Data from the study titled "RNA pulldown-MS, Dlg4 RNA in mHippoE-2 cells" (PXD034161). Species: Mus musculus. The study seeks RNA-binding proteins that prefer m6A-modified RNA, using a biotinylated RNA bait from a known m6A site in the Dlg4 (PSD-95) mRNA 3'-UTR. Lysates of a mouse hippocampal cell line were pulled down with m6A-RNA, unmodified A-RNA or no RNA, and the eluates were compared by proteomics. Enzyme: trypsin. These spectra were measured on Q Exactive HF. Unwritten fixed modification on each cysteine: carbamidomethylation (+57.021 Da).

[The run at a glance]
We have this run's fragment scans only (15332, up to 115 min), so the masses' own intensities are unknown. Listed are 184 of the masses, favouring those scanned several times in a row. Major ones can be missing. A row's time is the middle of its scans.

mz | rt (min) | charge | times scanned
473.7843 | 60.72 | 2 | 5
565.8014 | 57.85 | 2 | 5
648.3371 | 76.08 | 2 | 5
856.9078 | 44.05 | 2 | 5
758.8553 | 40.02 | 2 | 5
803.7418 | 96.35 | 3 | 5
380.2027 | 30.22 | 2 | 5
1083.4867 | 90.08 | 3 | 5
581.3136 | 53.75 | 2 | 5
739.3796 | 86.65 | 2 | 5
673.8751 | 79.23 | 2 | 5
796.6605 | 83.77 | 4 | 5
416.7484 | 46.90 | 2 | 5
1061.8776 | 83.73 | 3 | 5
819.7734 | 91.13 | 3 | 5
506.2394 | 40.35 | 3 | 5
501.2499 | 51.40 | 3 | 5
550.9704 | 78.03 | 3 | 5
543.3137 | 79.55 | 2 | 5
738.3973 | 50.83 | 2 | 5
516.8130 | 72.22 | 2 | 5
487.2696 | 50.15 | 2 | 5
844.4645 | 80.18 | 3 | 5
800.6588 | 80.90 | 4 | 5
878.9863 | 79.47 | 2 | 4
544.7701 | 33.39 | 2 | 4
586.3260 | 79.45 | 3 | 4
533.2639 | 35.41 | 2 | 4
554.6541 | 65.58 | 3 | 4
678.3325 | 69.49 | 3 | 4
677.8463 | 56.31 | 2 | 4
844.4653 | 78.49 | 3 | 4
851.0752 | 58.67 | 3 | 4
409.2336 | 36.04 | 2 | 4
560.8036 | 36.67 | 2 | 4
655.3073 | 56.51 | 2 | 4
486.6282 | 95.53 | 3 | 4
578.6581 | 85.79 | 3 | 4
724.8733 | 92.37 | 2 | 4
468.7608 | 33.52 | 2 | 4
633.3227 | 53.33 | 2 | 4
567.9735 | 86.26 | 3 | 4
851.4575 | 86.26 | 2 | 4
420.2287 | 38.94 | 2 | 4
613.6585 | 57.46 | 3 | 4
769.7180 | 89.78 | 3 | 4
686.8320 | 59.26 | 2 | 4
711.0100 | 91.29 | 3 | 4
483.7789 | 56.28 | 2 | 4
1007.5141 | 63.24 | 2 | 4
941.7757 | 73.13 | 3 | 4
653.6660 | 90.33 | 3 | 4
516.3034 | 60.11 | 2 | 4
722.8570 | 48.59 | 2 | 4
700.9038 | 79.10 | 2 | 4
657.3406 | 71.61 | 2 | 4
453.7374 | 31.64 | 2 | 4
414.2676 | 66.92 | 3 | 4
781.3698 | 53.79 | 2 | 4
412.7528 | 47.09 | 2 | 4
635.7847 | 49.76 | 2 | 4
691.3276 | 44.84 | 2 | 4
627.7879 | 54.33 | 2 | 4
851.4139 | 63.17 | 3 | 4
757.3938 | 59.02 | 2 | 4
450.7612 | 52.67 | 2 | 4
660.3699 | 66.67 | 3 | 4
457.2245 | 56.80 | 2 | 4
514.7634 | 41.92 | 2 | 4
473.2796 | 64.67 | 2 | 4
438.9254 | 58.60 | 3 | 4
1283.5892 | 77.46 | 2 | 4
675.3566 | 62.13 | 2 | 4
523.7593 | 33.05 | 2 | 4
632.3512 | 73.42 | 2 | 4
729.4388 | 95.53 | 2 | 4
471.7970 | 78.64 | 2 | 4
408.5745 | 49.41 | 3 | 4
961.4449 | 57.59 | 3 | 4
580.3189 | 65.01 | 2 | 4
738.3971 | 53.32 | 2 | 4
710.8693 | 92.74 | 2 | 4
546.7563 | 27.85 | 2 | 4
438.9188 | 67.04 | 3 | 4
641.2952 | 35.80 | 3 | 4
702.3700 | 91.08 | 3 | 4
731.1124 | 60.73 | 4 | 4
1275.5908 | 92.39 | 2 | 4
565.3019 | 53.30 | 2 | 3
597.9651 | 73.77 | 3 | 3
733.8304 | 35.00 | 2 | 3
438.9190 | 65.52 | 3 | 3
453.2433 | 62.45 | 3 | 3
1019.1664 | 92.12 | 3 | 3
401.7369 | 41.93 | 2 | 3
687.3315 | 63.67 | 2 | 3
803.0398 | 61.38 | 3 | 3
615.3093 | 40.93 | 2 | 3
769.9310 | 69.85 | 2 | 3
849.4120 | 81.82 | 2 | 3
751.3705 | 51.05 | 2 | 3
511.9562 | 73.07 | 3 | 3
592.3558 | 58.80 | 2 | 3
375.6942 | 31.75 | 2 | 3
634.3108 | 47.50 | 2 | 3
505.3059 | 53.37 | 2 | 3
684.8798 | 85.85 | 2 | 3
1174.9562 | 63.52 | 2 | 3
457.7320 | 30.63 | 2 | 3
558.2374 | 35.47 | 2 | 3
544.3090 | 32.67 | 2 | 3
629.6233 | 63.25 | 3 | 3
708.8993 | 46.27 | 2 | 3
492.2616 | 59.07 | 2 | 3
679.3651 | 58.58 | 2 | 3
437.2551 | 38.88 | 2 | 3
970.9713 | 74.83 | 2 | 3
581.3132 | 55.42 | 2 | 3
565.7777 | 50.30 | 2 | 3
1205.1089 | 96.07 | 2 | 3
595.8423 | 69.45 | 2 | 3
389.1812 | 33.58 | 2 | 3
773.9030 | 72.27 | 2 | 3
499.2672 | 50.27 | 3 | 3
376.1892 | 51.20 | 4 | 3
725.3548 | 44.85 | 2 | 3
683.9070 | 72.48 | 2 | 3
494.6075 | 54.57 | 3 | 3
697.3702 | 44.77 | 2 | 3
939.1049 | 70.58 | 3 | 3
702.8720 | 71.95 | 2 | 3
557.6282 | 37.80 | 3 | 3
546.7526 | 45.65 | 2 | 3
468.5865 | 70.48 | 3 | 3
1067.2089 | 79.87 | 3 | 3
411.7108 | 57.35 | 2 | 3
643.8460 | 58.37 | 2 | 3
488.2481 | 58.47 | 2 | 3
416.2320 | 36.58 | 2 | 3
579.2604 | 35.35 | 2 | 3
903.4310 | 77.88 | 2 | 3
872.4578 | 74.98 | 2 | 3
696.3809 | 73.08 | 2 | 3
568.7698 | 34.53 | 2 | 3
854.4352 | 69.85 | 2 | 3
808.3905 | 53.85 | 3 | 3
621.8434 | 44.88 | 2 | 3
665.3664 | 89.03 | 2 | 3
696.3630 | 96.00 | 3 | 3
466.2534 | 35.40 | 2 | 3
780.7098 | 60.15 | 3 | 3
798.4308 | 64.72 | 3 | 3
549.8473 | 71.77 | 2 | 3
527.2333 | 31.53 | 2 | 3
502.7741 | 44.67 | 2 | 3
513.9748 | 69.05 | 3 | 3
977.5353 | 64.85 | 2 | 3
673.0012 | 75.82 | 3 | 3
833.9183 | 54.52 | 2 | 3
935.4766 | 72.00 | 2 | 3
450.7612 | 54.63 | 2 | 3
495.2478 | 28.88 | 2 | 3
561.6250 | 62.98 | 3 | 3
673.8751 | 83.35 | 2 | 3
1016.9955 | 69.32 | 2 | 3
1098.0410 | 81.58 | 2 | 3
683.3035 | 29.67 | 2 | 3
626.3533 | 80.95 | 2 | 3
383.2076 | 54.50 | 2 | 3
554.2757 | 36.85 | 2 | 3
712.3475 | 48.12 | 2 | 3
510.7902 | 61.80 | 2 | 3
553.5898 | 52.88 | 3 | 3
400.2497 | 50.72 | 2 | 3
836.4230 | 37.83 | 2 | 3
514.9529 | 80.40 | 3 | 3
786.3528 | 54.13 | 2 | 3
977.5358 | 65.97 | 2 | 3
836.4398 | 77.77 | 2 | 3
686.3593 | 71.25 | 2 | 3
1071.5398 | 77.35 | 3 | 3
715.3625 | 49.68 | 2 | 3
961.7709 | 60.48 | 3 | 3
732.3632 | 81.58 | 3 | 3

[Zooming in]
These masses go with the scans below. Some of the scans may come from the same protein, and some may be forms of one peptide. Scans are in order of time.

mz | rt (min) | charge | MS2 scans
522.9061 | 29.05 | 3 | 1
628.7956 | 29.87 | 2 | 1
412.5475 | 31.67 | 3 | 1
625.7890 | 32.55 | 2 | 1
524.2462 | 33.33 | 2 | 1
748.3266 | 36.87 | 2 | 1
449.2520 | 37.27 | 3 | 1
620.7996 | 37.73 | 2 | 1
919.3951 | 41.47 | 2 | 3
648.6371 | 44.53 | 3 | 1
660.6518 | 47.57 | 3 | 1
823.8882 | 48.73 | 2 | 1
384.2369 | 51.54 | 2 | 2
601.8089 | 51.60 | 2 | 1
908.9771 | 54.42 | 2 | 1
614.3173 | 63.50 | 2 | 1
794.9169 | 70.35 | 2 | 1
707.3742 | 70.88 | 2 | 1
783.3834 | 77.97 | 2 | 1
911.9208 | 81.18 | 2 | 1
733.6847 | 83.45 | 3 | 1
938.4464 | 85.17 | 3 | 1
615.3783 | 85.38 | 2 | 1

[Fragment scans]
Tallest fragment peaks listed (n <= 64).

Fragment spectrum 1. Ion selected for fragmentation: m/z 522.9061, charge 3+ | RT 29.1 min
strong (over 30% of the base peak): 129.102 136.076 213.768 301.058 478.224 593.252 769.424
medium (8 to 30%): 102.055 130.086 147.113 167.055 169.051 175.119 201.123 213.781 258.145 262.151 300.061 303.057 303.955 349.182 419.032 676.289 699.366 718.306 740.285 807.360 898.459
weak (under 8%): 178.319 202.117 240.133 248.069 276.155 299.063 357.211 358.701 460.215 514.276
Assigned peaks: 175.12 is y(1), 262.15 is y(2), 349.18 is y(3), 478.22 is y(4), 593.25 is y(5), 740.29 is y(6), 357.21 is b(3), 699.37 is b(6), 460.22 is y(4)-H2O, 676.29 is y(6)-CH4SO, 718.31 is y(12)-H2O++, 102.06 is immonium E
Top candidate: IKDINDQM(+15.99)DESSR
P(correct): 99%
Could also be: none found
Source protein: Pleckstrin homology-like domain family B member 2 (Phldb2, Q8K1N2)

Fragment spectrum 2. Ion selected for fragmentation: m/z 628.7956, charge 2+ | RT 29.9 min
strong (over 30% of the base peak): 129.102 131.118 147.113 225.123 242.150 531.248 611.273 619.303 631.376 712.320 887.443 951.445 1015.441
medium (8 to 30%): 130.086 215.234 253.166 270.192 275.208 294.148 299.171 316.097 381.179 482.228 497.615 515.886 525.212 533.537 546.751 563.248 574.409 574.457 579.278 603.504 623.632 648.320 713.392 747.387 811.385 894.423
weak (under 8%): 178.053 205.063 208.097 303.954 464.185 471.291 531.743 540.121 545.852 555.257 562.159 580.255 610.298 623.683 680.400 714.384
Assigned peaks: 147.11 is y(1), 294.15 is y(2), 381.18 is y(3), 482.23 is y(4), 611.27 is y(5), 712.32 is y(6), 811.39 is y(7), 1015.44 is y(9), 242.15 is b(2), 299.17 is b(3), 129.10 is y(1)-H2O, 130.09 is y(1)-NH3, 648.32 is y(6)-CH4SO, 747.39 is y(7)-CH4SO, 894.42 is y(8)-CH4SO, 951.45 is y(9)-CH4SO, 563.25 is y(10)-H2O++, 225.12 is b(2)-NH3
Top candidate: LQGM(+15.99)VTETSM(+15.99)K
P(correct): 99%
Could also be: none found
Source protein: Kinesin-like protein KIF23 (Kif23, E9Q5G3)

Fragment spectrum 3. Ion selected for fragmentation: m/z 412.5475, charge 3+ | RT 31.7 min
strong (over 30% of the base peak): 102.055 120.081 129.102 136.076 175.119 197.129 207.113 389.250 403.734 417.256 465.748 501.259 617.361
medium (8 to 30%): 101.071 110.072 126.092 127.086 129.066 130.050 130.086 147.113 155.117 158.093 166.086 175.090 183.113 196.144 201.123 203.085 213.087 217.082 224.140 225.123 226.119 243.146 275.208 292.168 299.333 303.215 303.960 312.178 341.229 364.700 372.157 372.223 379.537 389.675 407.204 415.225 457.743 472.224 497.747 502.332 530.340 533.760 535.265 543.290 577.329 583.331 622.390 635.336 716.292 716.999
Assigned peaks: 147.11 is y(1), 275.21 is y(2), 389.25 is y(3), 502.33 is y(4), 617.36 is y(5), 497.75 is y(8)++, 129.10 is y(1)-H2O, 130.09 is y(1)-NH3, 372.22 is y(3)-NH3, 364.70 is y(6)-H2O++, 415.23 is y(7)-H2O++, 465.75 is y(8)-CH4SO++, 224.14 is b(2)-H2O, 225.12 is b(2)-NH3, 372.16 is b(3)-NH3, 472.22 is b(4)-H2O, 716.29 is b(6)-H2O, 101.07 is a(1), 102.06 is immonium E
Top candidate: QLM(+15.99)TEDLNKK
P(correct): 99%
Could also be: none found
Source protein: Kinesin-like protein KIF23 (Kif23, E9Q5G3)

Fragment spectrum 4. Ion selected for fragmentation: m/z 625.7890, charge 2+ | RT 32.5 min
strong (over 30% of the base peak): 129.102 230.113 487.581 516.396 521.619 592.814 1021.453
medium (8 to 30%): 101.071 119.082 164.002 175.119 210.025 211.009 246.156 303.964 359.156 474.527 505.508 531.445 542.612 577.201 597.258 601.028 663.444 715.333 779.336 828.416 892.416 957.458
Assigned peaks: 175.12 is y(1), 246.16 is y(2), 779.34 is y(7), 892.42 is y(8), 1021.45 is y(9), 230.11 is b(2), 359.16 is b(3), 715.33 is y(7)-CH4SO, 828.42 is y(8)-CH4SO, 957.46 is y(9)-CH4SO, 101.07 is immonium Q
Top candidate: TQELAAM(+15.99)EDAR
P(correct): 99%
Could also be: none found
Source protein: Pleckstrin homology-like domain family B member 2 (Phldb2, Q8K1N2)

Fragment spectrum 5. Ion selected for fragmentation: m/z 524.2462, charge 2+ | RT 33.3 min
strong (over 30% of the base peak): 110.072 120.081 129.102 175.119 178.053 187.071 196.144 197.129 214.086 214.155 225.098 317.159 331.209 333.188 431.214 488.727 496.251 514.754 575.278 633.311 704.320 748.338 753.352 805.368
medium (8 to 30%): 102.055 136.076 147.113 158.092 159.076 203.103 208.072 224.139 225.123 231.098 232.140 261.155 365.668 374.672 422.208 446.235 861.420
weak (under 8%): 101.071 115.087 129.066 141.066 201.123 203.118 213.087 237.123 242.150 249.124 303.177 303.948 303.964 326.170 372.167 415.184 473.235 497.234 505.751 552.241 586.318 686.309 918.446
Assigned peaks: 175.12 is y(1), 232.14 is y(2), 333.19 is y(3), 496.25 is y(4), 633.31 is y(5), 317.16 is y(5)++, 748.34 is y(6), 374.67 is y(6)++, 861.42 is y(7), 431.21 is y(7)++, 488.73 is y(8)++, 187.07 is b(2), 415.18 is b(4), 552.24 is b(5), 158.09 is y(1)-NH3, 365.67 is y(6)-H2O++, 422.21 is y(7)-H2O++, 159.08 is a(2), 110.07 is immonium H, 136.08 is immonium Y
Top candidate: ADLDHYTGR
P(correct): 99%
Could also be: none found
Source protein: Pleckstrin homology-like domain family B member 2 (Phldb2, Q8K1N2)
Another precursor seems to contribute: QLTEEDGVR/2 at m/z 523.76, with 242.15 is b(2), 331.21 is y(3), 446.24 is y(4), 575.28 is y(5), 704.32 is y(6), 805.37 is y(7)

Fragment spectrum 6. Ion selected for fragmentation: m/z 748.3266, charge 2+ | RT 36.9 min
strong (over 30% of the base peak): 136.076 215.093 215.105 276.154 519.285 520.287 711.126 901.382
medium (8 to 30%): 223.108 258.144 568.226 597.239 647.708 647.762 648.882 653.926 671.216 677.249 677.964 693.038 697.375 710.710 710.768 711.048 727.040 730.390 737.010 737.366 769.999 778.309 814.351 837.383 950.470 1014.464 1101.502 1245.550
Assigned peaks: 814.35 is y(7), 901.38 is y(8), 1014.46 is y(9), 1101.50 is y(10), 1245.55 is y(12), 837.38 is y(8)-CH4SO, 950.47 is y(9)-CH4SO, 223.11 is a(2), 136.08 is immonium Y
Top candidate: YSGSSLSNM(+15.99)GAYSR
P(correct): 90%
Could also be: none found
Source protein: Pleckstrin homology-like domain family B member 2 (Phldb2, Q8K1N2)

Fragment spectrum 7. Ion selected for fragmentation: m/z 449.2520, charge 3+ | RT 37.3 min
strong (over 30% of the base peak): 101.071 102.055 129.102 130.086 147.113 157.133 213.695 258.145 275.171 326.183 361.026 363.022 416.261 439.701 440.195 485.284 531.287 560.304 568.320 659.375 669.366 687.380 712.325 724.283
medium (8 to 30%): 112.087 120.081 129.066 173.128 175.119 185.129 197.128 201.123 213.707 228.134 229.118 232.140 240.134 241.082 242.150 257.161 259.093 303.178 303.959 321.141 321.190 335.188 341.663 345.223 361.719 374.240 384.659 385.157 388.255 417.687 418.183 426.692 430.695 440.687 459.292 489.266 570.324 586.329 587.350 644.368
Assigned peaks: 147.11 is y(1), 275.17 is y(2), 374.24 is y(3), 489.27 is y(4), 560.30 is y(5), 659.38 is y(6), 485.28 is b(5), 586.33 is b(6), 687.38 is b(7), 129.10 is y(1)-H2O, 130.09 is y(1)-NH3, 257.16 is y(2)-H2O, 258.15 is y(2)-NH3, 568.32 is b(6)-H2O, 669.37 is b(7)-H2O, 335.19 is b(7)-H2O++, 101.07 is immonium Q, 112.09 is immonium R-NH3
Top candidate: RLSAGTTVADVQK
P(correct): 99%
Could also be: none found
Source protein: Pleckstrin homology-like domain family B member 2 (Phldb2, Q8K1N2)

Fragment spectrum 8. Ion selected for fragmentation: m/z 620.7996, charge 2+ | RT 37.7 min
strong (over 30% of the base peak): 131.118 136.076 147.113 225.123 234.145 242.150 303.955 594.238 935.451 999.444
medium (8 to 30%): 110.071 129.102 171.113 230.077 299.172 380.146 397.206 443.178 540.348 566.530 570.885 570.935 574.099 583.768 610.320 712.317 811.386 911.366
Against scan 2, this peptide measures about 15.99 Da lighter. Shared peaks include scan 2's b(2), b(3), y(1), y(6) and y(7). Moved by the same mass: that scan's y(9) to 999.44.
Assigned peaks: 147.11 is y(1), 712.32 is y(6), 811.39 is y(7), 999.44 is y(9), 242.15 is b(2), 299.17 is b(3), 129.10 is y(1)-H2O, 594.24 is y(5)-NH3, 935.45 is y(9)-CH4SO, 225.12 is b(2)-NH3
Top candidate: LQGMVTETSM(+15.99)K
P(correct): 99%
Could also be: none found
Source protein: Kinesin-like protein KIF23 (Kif23, E9Q5G3)

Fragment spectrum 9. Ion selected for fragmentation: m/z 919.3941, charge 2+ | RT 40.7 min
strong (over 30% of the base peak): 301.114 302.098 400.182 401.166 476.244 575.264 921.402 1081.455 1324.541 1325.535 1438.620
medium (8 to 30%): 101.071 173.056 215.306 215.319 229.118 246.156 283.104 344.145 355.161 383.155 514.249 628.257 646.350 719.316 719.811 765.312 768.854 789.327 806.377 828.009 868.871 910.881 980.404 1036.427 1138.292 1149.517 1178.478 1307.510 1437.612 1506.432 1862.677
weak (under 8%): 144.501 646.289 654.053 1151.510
Assigned peaks: nothing assigned
Top candidate: no confident match
Seems to contain ions of: DGQVINETSQHHDDLE/2 at m/z 918.90, with 173.06 is b(2), 301.11 is b(3), 400.18 is b(4), 628.26 is y(5), 765.31 is y(6), 980.40 is y(8), 1081.46 is y(9), 1324.54 is y(11)

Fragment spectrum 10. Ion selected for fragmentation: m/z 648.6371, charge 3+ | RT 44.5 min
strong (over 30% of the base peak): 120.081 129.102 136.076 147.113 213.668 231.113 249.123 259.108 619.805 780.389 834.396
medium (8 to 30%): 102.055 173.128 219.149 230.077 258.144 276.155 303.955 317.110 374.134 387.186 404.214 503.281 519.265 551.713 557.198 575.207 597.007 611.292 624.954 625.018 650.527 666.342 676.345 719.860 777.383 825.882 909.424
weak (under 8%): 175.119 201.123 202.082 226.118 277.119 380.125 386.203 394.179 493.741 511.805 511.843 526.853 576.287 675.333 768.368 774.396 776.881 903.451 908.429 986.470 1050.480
Assigned peaks: 147.11 is y(1), 276.16 is y(2), 404.21 is y(3), 503.28 is y(4), 666.34 is y(5), 780.39 is y(6), 909.42 is y(7), 519.27 is y(8)++, 576.29 is y(9)++, 619.81 is y(10)++, 676.35 is y(11)++, 719.86 is y(12)++, 776.88 is y(13)++, 834.40 is y(14)++, 277.12 is b(2), 129.10 is y(1)-H2O, 258.14 is y(2)-H2O, 386.20 is y(3)-H2O, 387.19 is y(3)-NH3, 611.29 is y(10)-NH3++, 768.37 is y(13)-NH3++, 259.11 is b(2)-H2O, 374.13 is b(3)-H2O, 575.21 is b(5)-H2O, 102.06 is a(1), 249.12 is a(2), 173.13 is internal SL-CO, 201.12 is internal SL, 202.08 is internal NS, 230.08 is internal DN, 317.11 is internal DNS, 120.08 is immonium F, 136.08 is immonium Y
Top candidate: EFDNSLSNKENYVQEK
P(correct): 99%
Could also be: none found
Source protein: Kinesin-like protein KIF23 (Kif23, E9Q5G3)

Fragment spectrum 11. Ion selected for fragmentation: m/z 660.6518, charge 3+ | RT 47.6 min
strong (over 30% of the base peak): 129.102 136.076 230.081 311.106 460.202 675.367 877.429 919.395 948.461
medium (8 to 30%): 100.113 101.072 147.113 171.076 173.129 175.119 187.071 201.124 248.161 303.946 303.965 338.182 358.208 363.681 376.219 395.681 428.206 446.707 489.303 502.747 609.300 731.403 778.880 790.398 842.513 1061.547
Assigned peaks: 147.11 is y(1), 248.16 is y(2), 376.22 is y(3), 489.30 is y(4), 675.37 is y(6), 790.40 is y(7), 877.43 is y(8), 948.46 is y(9), 1061.55 is y(10), 778.88 is y(14)++, 311.11 is b(2), 395.68 is b(6)++, 919.40 is b(7), 460.20 is b(7)++, 129.10 is y(1)-H2O, 358.21 is y(3)-H2O, 187.07 is internal GE, 101.07 is immonium Q, 136.08 is immonium Y
Top candidate: YM(+15.99)LTHQELASDGEIQTK
P(correct): 99%
Could also be: none found
Source protein: Kinesin-like protein KIF23 (Kif23, E9Q5G3)

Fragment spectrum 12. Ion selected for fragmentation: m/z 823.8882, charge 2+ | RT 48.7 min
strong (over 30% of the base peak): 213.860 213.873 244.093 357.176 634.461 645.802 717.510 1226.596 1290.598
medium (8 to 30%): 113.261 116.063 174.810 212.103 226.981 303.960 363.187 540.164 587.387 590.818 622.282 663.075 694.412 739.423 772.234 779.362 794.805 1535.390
Assigned peaks: 363.19 is y(3), 1290.60 is y(12), 645.80 is y(12)++, 244.09 is b(2), 357.18 is b(3), 1226.60 is y(12)-CH4SO, 622.28 is b(6)-NH3
Top candidate: QDLPNAM(+15.99)NAAEITDK
P(correct): 60%
Could also be: none found
Source protein: ADP-ribosylation factor 1 (Arf1, P84078) (or a close relative), if the peptide is right

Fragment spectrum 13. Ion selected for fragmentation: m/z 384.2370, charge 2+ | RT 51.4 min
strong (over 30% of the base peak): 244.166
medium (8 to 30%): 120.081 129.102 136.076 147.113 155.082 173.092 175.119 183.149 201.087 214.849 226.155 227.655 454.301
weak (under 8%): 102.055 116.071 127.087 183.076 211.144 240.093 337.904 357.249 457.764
Assigned peaks: 147.11 is y(1), 244.17 is y(2), 357.25 is y(3), 454.30 is y(4), 227.66 is y(4)++, 201.09 is b(2), 129.10 is y(1)-H2O, 226.16 is y(2)-H2O, 183.08 is b(2)-H2O, 102.06 is a(1), 173.09 is a(2), 183.15 is internal LP-CO, 211.14 is internal LP
Top candidate: EALPIPK
P(correct): 98%
Could also be: none found
Source protein: Kinesin-like protein KIF23 (Kif23, E9Q5G3)

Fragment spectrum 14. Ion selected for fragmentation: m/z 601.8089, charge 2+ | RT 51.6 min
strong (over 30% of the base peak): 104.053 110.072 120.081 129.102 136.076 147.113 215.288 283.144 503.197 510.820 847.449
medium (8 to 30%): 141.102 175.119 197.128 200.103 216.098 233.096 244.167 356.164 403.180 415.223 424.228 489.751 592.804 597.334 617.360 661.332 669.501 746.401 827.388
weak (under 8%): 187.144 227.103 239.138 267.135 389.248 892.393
Compared with scan 3, the neutral mass is about 33.02 Da lighter. Shared peaks include scan 3's y(1), y(3) and y(5).
Assigned peaks: 147.11 is y(1), 389.25 is y(3), 617.36 is y(5), 746.40 is y(6), 847.45 is y(7), 424.23 is y(7)++, 489.75 is y(8)++, 356.16 is b(3), 129.10 is y(1)-H2O, 415.22 is y(7)-H2O++, 197.13 is a(2), 592.80 is parent-H2O++, 104.05 is immonium M
Top candidate: (-17.03)-QLMTEDLNKK
P(correct): 99%
Could also be: none found
Source protein: Kinesin-like protein KIF23 (Kif23, E9Q5G3)

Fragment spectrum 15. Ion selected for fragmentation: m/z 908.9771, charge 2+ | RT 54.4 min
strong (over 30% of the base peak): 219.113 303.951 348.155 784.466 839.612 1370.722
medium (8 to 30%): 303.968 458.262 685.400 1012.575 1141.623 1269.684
Assigned peaks: 458.26 is y(4), 685.40 is y(6), 784.47 is y(7), 1012.58 is y(9), 1141.62 is y(10), 1269.68 is y(11), 1370.72 is y(12), 219.11 is b(2), 348.16 is b(3)
Top candidate: FAEVTQEVEVARPVDK
P(correct): 99%
Could also be: none found
Source protein: Kinesin-like protein KIF23 (Kif23, E9Q5G3)

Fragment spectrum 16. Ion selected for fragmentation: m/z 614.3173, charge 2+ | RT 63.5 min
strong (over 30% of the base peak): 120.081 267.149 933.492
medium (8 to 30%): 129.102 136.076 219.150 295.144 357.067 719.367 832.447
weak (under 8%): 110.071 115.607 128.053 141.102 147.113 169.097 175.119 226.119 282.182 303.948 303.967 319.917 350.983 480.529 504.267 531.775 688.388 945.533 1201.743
Assigned peaks: 147.11 is y(1), 504.27 is y(4), 688.39 is y(6), 832.45 is y(8), 933.49 is y(9), 295.14 is b(2), 129.10 is y(1)-H2O, 531.78 is y(10)-H2O++, 267.15 is a(2), 120.08 is immonium F
Top candidate: FFTGSLAEVEK
P(correct): 99%
Could also be: none found
Source protein: E3 ubiquitin-protein ligase TRIM32 (Trim32, Q8CH72)

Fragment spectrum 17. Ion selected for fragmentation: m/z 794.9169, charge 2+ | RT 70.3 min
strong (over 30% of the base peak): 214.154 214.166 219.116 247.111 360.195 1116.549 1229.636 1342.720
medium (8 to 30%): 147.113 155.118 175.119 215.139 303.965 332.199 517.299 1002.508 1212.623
Assigned peaks: 147.11 is y(1), 517.30 is y(4), 1002.51 is y(8), 1116.55 is y(9), 1229.64 is y(10), 1342.72 is y(11), 247.11 is b(2), 360.20 is b(3), 219.12 is a(2), 332.20 is a(3)
Top candidate: M(+15.99)VILNNLEELEQK
P(correct): 99%
Could also be: none found
Source protein: Pleckstrin homology-like domain family B member 2 (Phldb2, Q8K1N2)

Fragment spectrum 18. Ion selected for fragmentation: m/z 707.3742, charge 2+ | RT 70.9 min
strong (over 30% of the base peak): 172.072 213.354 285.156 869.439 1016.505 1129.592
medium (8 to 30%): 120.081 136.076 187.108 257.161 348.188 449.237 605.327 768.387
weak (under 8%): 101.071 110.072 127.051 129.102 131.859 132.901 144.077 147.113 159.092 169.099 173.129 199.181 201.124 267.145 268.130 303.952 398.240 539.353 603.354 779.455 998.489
Assigned peaks: 147.11 is y(1), 348.19 is y(4), 449.24 is y(5), 605.33 is y(7), 768.39 is y(8), 869.44 is y(9), 1016.51 is y(10), 1129.59 is y(11), 172.07 is b(2), 285.16 is b(3), 398.24 is b(4), 129.10 is y(1)-H2O, 187.11 is y(2)-NH3, 998.49 is y(10)-H2O, 267.15 is b(3)-H2O, 268.13 is b(3)-NH3, 144.08 is a(2), 257.16 is a(3), 173.13 is internal VT-CO, 201.12 is internal VT, 120.08 is immonium F, 136.08 is immonium Y
Top candidate: NGLLFTYGVTGSGK
P(correct): 99%
Could also be: none found
Source protein: Kinesin-like protein KIF23 (Kif23, E9Q5G3)

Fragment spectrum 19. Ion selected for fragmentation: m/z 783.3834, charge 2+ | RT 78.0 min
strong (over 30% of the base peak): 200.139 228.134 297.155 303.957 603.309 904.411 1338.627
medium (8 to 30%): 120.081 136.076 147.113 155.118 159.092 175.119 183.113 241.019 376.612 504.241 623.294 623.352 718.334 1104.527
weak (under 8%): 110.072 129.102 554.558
Assigned peaks: 147.11 is y(1), 504.24 is y(5), 603.31 is y(6), 718.33 is y(7), 904.41 is y(8), 1104.53 is y(10), 1338.63 is y(12), 228.13 is b(2), 129.10 is y(1)-H2O, 297.16 is b(3)-H2O, 200.14 is a(2), 120.08 is immonium F, 159.09 is immonium W
Top candidate: NISFTVWDVGGQDK
P(correct): 99%
Could also be: none found
Source protein: ADP-ribosylation factor 1 (Arf1, P84078) (or a close relative)

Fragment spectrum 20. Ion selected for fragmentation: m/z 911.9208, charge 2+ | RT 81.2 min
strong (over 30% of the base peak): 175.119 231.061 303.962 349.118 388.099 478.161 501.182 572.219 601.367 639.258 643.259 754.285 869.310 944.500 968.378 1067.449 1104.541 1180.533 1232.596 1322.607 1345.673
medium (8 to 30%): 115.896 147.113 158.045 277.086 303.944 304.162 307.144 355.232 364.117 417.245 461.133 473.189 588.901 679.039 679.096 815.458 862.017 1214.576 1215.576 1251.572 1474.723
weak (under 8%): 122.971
Assigned peaks: 175.12 is y(1), 304.16 is y(2), 417.25 is y(3), 601.37 is y(5), 815.46 is y(7), 944.50 is y(8), 1104.54 is y(9), 1232.60 is y(10), 1345.67 is y(11), 1474.72 is y(12), 349.12 is b(3), 478.16 is b(4), 1214.58 is y(10)-H2O, 1215.58 is y(10)-NH3, 461.13 is b(4)-NH3, 364.12 is internal SM(+15.99)E
Top candidate: NSM(+15.99)EIQCEVDALLER
P(correct): 99%
Could also be: none found
Source protein: Kinesin-like protein KIF23 (Kif23, E9Q5G3)

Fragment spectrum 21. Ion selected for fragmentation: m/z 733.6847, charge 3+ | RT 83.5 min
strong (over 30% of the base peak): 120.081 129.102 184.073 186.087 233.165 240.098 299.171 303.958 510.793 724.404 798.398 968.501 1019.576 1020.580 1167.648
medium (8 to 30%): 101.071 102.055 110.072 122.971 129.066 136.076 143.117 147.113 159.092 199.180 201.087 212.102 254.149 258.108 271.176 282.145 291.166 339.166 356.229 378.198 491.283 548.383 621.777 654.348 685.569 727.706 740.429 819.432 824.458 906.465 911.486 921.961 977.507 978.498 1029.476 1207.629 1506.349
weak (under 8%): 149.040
Assigned peaks: 147.11 is y(1), 291.17 is y(3), 378.20 is y(4), 491.28 is y(5), 654.35 is y(6), 798.40 is y(8), 911.49 is y(9), 968.50 is y(10), 258.11 is b(2), 129.10 is y(1)-H2O, 240.10 is b(2)-H2O, 339.17 is b(3)-H2O, 102.06 is a(1), 299.17 is internal QGL, 101.07 is immonium Q, 136.08 is immonium Y, 159.09 is immonium W
Top candidate: EQVCSWLAEQGLGSYLSSGK
P(correct): 90%
Could also be: none found
Source protein: Liprin-beta-1 (Ppfibp1, Q8C8U0)

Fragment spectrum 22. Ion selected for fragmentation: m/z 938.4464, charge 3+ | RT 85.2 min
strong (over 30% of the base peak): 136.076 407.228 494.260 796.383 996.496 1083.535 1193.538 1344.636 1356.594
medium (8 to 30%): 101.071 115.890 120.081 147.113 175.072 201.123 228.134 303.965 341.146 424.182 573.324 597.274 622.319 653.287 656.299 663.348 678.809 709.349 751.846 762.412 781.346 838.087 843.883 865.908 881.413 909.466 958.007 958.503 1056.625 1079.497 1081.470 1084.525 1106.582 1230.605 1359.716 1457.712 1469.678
Assigned peaks: 147.11 is y(1), 407.23 is y(3), 494.26 is y(4), 622.32 is y(6), 709.35 is y(7), 796.38 is y(8), 909.47 is y(9), 996.50 is y(10), 1083.54 is y(11), 1230.61 is y(12), 1344.64 is y(13), 1457.71 is y(14), 663.35 is b(6), 762.41 is b(7), 1079.50 is b(10), 1193.54 is b(11), 597.27 is b(11)++, 1356.59 is b(12), 678.81 is b(12)++, 1469.68 is b(13), 865.91 is b(15)++, 201.12 is a(2), 175.07 is internal SS, 228.13 is internal LN, 120.08 is immonium F, 136.08 is immonium Y
Top candidate: DLPHSLVDSDNYLNFSSLSSGASPYK
P(correct): 99%
Could also be: none found
Source protein: Pleckstrin homology-like domain family B member 2 (Phldb2, Q8K1N2)

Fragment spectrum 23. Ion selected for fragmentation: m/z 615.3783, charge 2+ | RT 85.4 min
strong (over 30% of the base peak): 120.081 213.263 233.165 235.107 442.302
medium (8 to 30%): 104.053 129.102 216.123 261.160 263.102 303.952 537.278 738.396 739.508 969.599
Assigned peaks: 442.30 is y(4), 739.51 is y(7), 969.60 is y(9), 261.16 is b(2), 129.10 is y(1)-H2O, 233.17 is a(2), 120.08 is immonium F
Top candidate: FLTEALLPVVK
P(correct): 90%
Could also be: none found
Source protein: Mediator of RNA polymerase II transcription subunit 23 (Med23, Q80YQ2)

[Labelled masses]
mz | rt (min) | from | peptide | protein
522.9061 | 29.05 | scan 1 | IKDINDQM(+15.99)DESSR | Phldb2
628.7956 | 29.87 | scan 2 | LQGM(+15.99)VTETSM(+15.99)K | Kif23
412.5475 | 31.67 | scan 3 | QLM(+15.99)TEDLNKK | Kif23
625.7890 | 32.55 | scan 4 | TQELAAM(+15.99)EDAR | Phldb2
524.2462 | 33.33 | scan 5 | ADLDHYTGR | Phldb2
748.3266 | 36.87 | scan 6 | YSGSSLSNM(+15.99)GAYSR | Phldb2
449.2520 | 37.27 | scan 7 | RLSAGTTVADVQK | Phldb2
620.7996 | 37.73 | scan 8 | LQGMVTETSM(+15.99)K | Kif23
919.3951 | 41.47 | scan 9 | unlabelled | -
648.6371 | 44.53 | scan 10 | EFDNSLSNKENYVQEK | Kif23
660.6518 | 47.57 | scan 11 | YM(+15.99)LTHQELASDGEIQTK | Kif23
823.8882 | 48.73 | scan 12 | QDLPNAM(+15.99)NAAEITDK (uncertain) | Arf1 (or a close relative), if the peptide is right
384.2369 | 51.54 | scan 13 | EALPIPK | Kif23
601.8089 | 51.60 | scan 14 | (-17.03)-QLMTEDLNKK | Kif23
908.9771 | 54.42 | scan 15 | FAEVTQEVEVARPVDK | Kif23
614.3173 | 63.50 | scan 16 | FFTGSLAEVEK | Trim32
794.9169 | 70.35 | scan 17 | M(+15.99)VILNNLEELEQK | Phldb2
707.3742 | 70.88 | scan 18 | NGLLFTYGVTGSGK | Kif23
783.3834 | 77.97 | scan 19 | NISFTVWDVGGQDK | Arf1 (or a close relative)
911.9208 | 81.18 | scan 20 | NSM(+15.99)EIQCEVDALLER | Kif23
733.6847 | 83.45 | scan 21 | EQVCSWLAEQGLGSYLSSGK | Ppfibp1
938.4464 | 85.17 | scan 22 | DLPHSLVDSDNYLNFSSLSSGASPYK | Phldb2
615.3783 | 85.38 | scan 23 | FLTEALLPVVK | Med23

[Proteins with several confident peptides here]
- Scans 1, 4, 5, 6, 7, 17 and 22: 7 peptides of Pleckstrin homology-like domain family B member 2 (Phldb2, Q8K1N2). These scans cover residues 125-133, 240-253, 289-314, 463-475 and 580-616 of its 1249 residues.
- Scans 2, 3, 8, 10, 11, 13, 14, 15, 18 and 20: 8 peptides of Kinesin-like protein KIF23 (Kif23, E9Q5G3). These scans cover residues 105-118, 159-173, 177-183, 429-444, 510-519, 529-544, 615-625 and 851-867 of its 953 residues.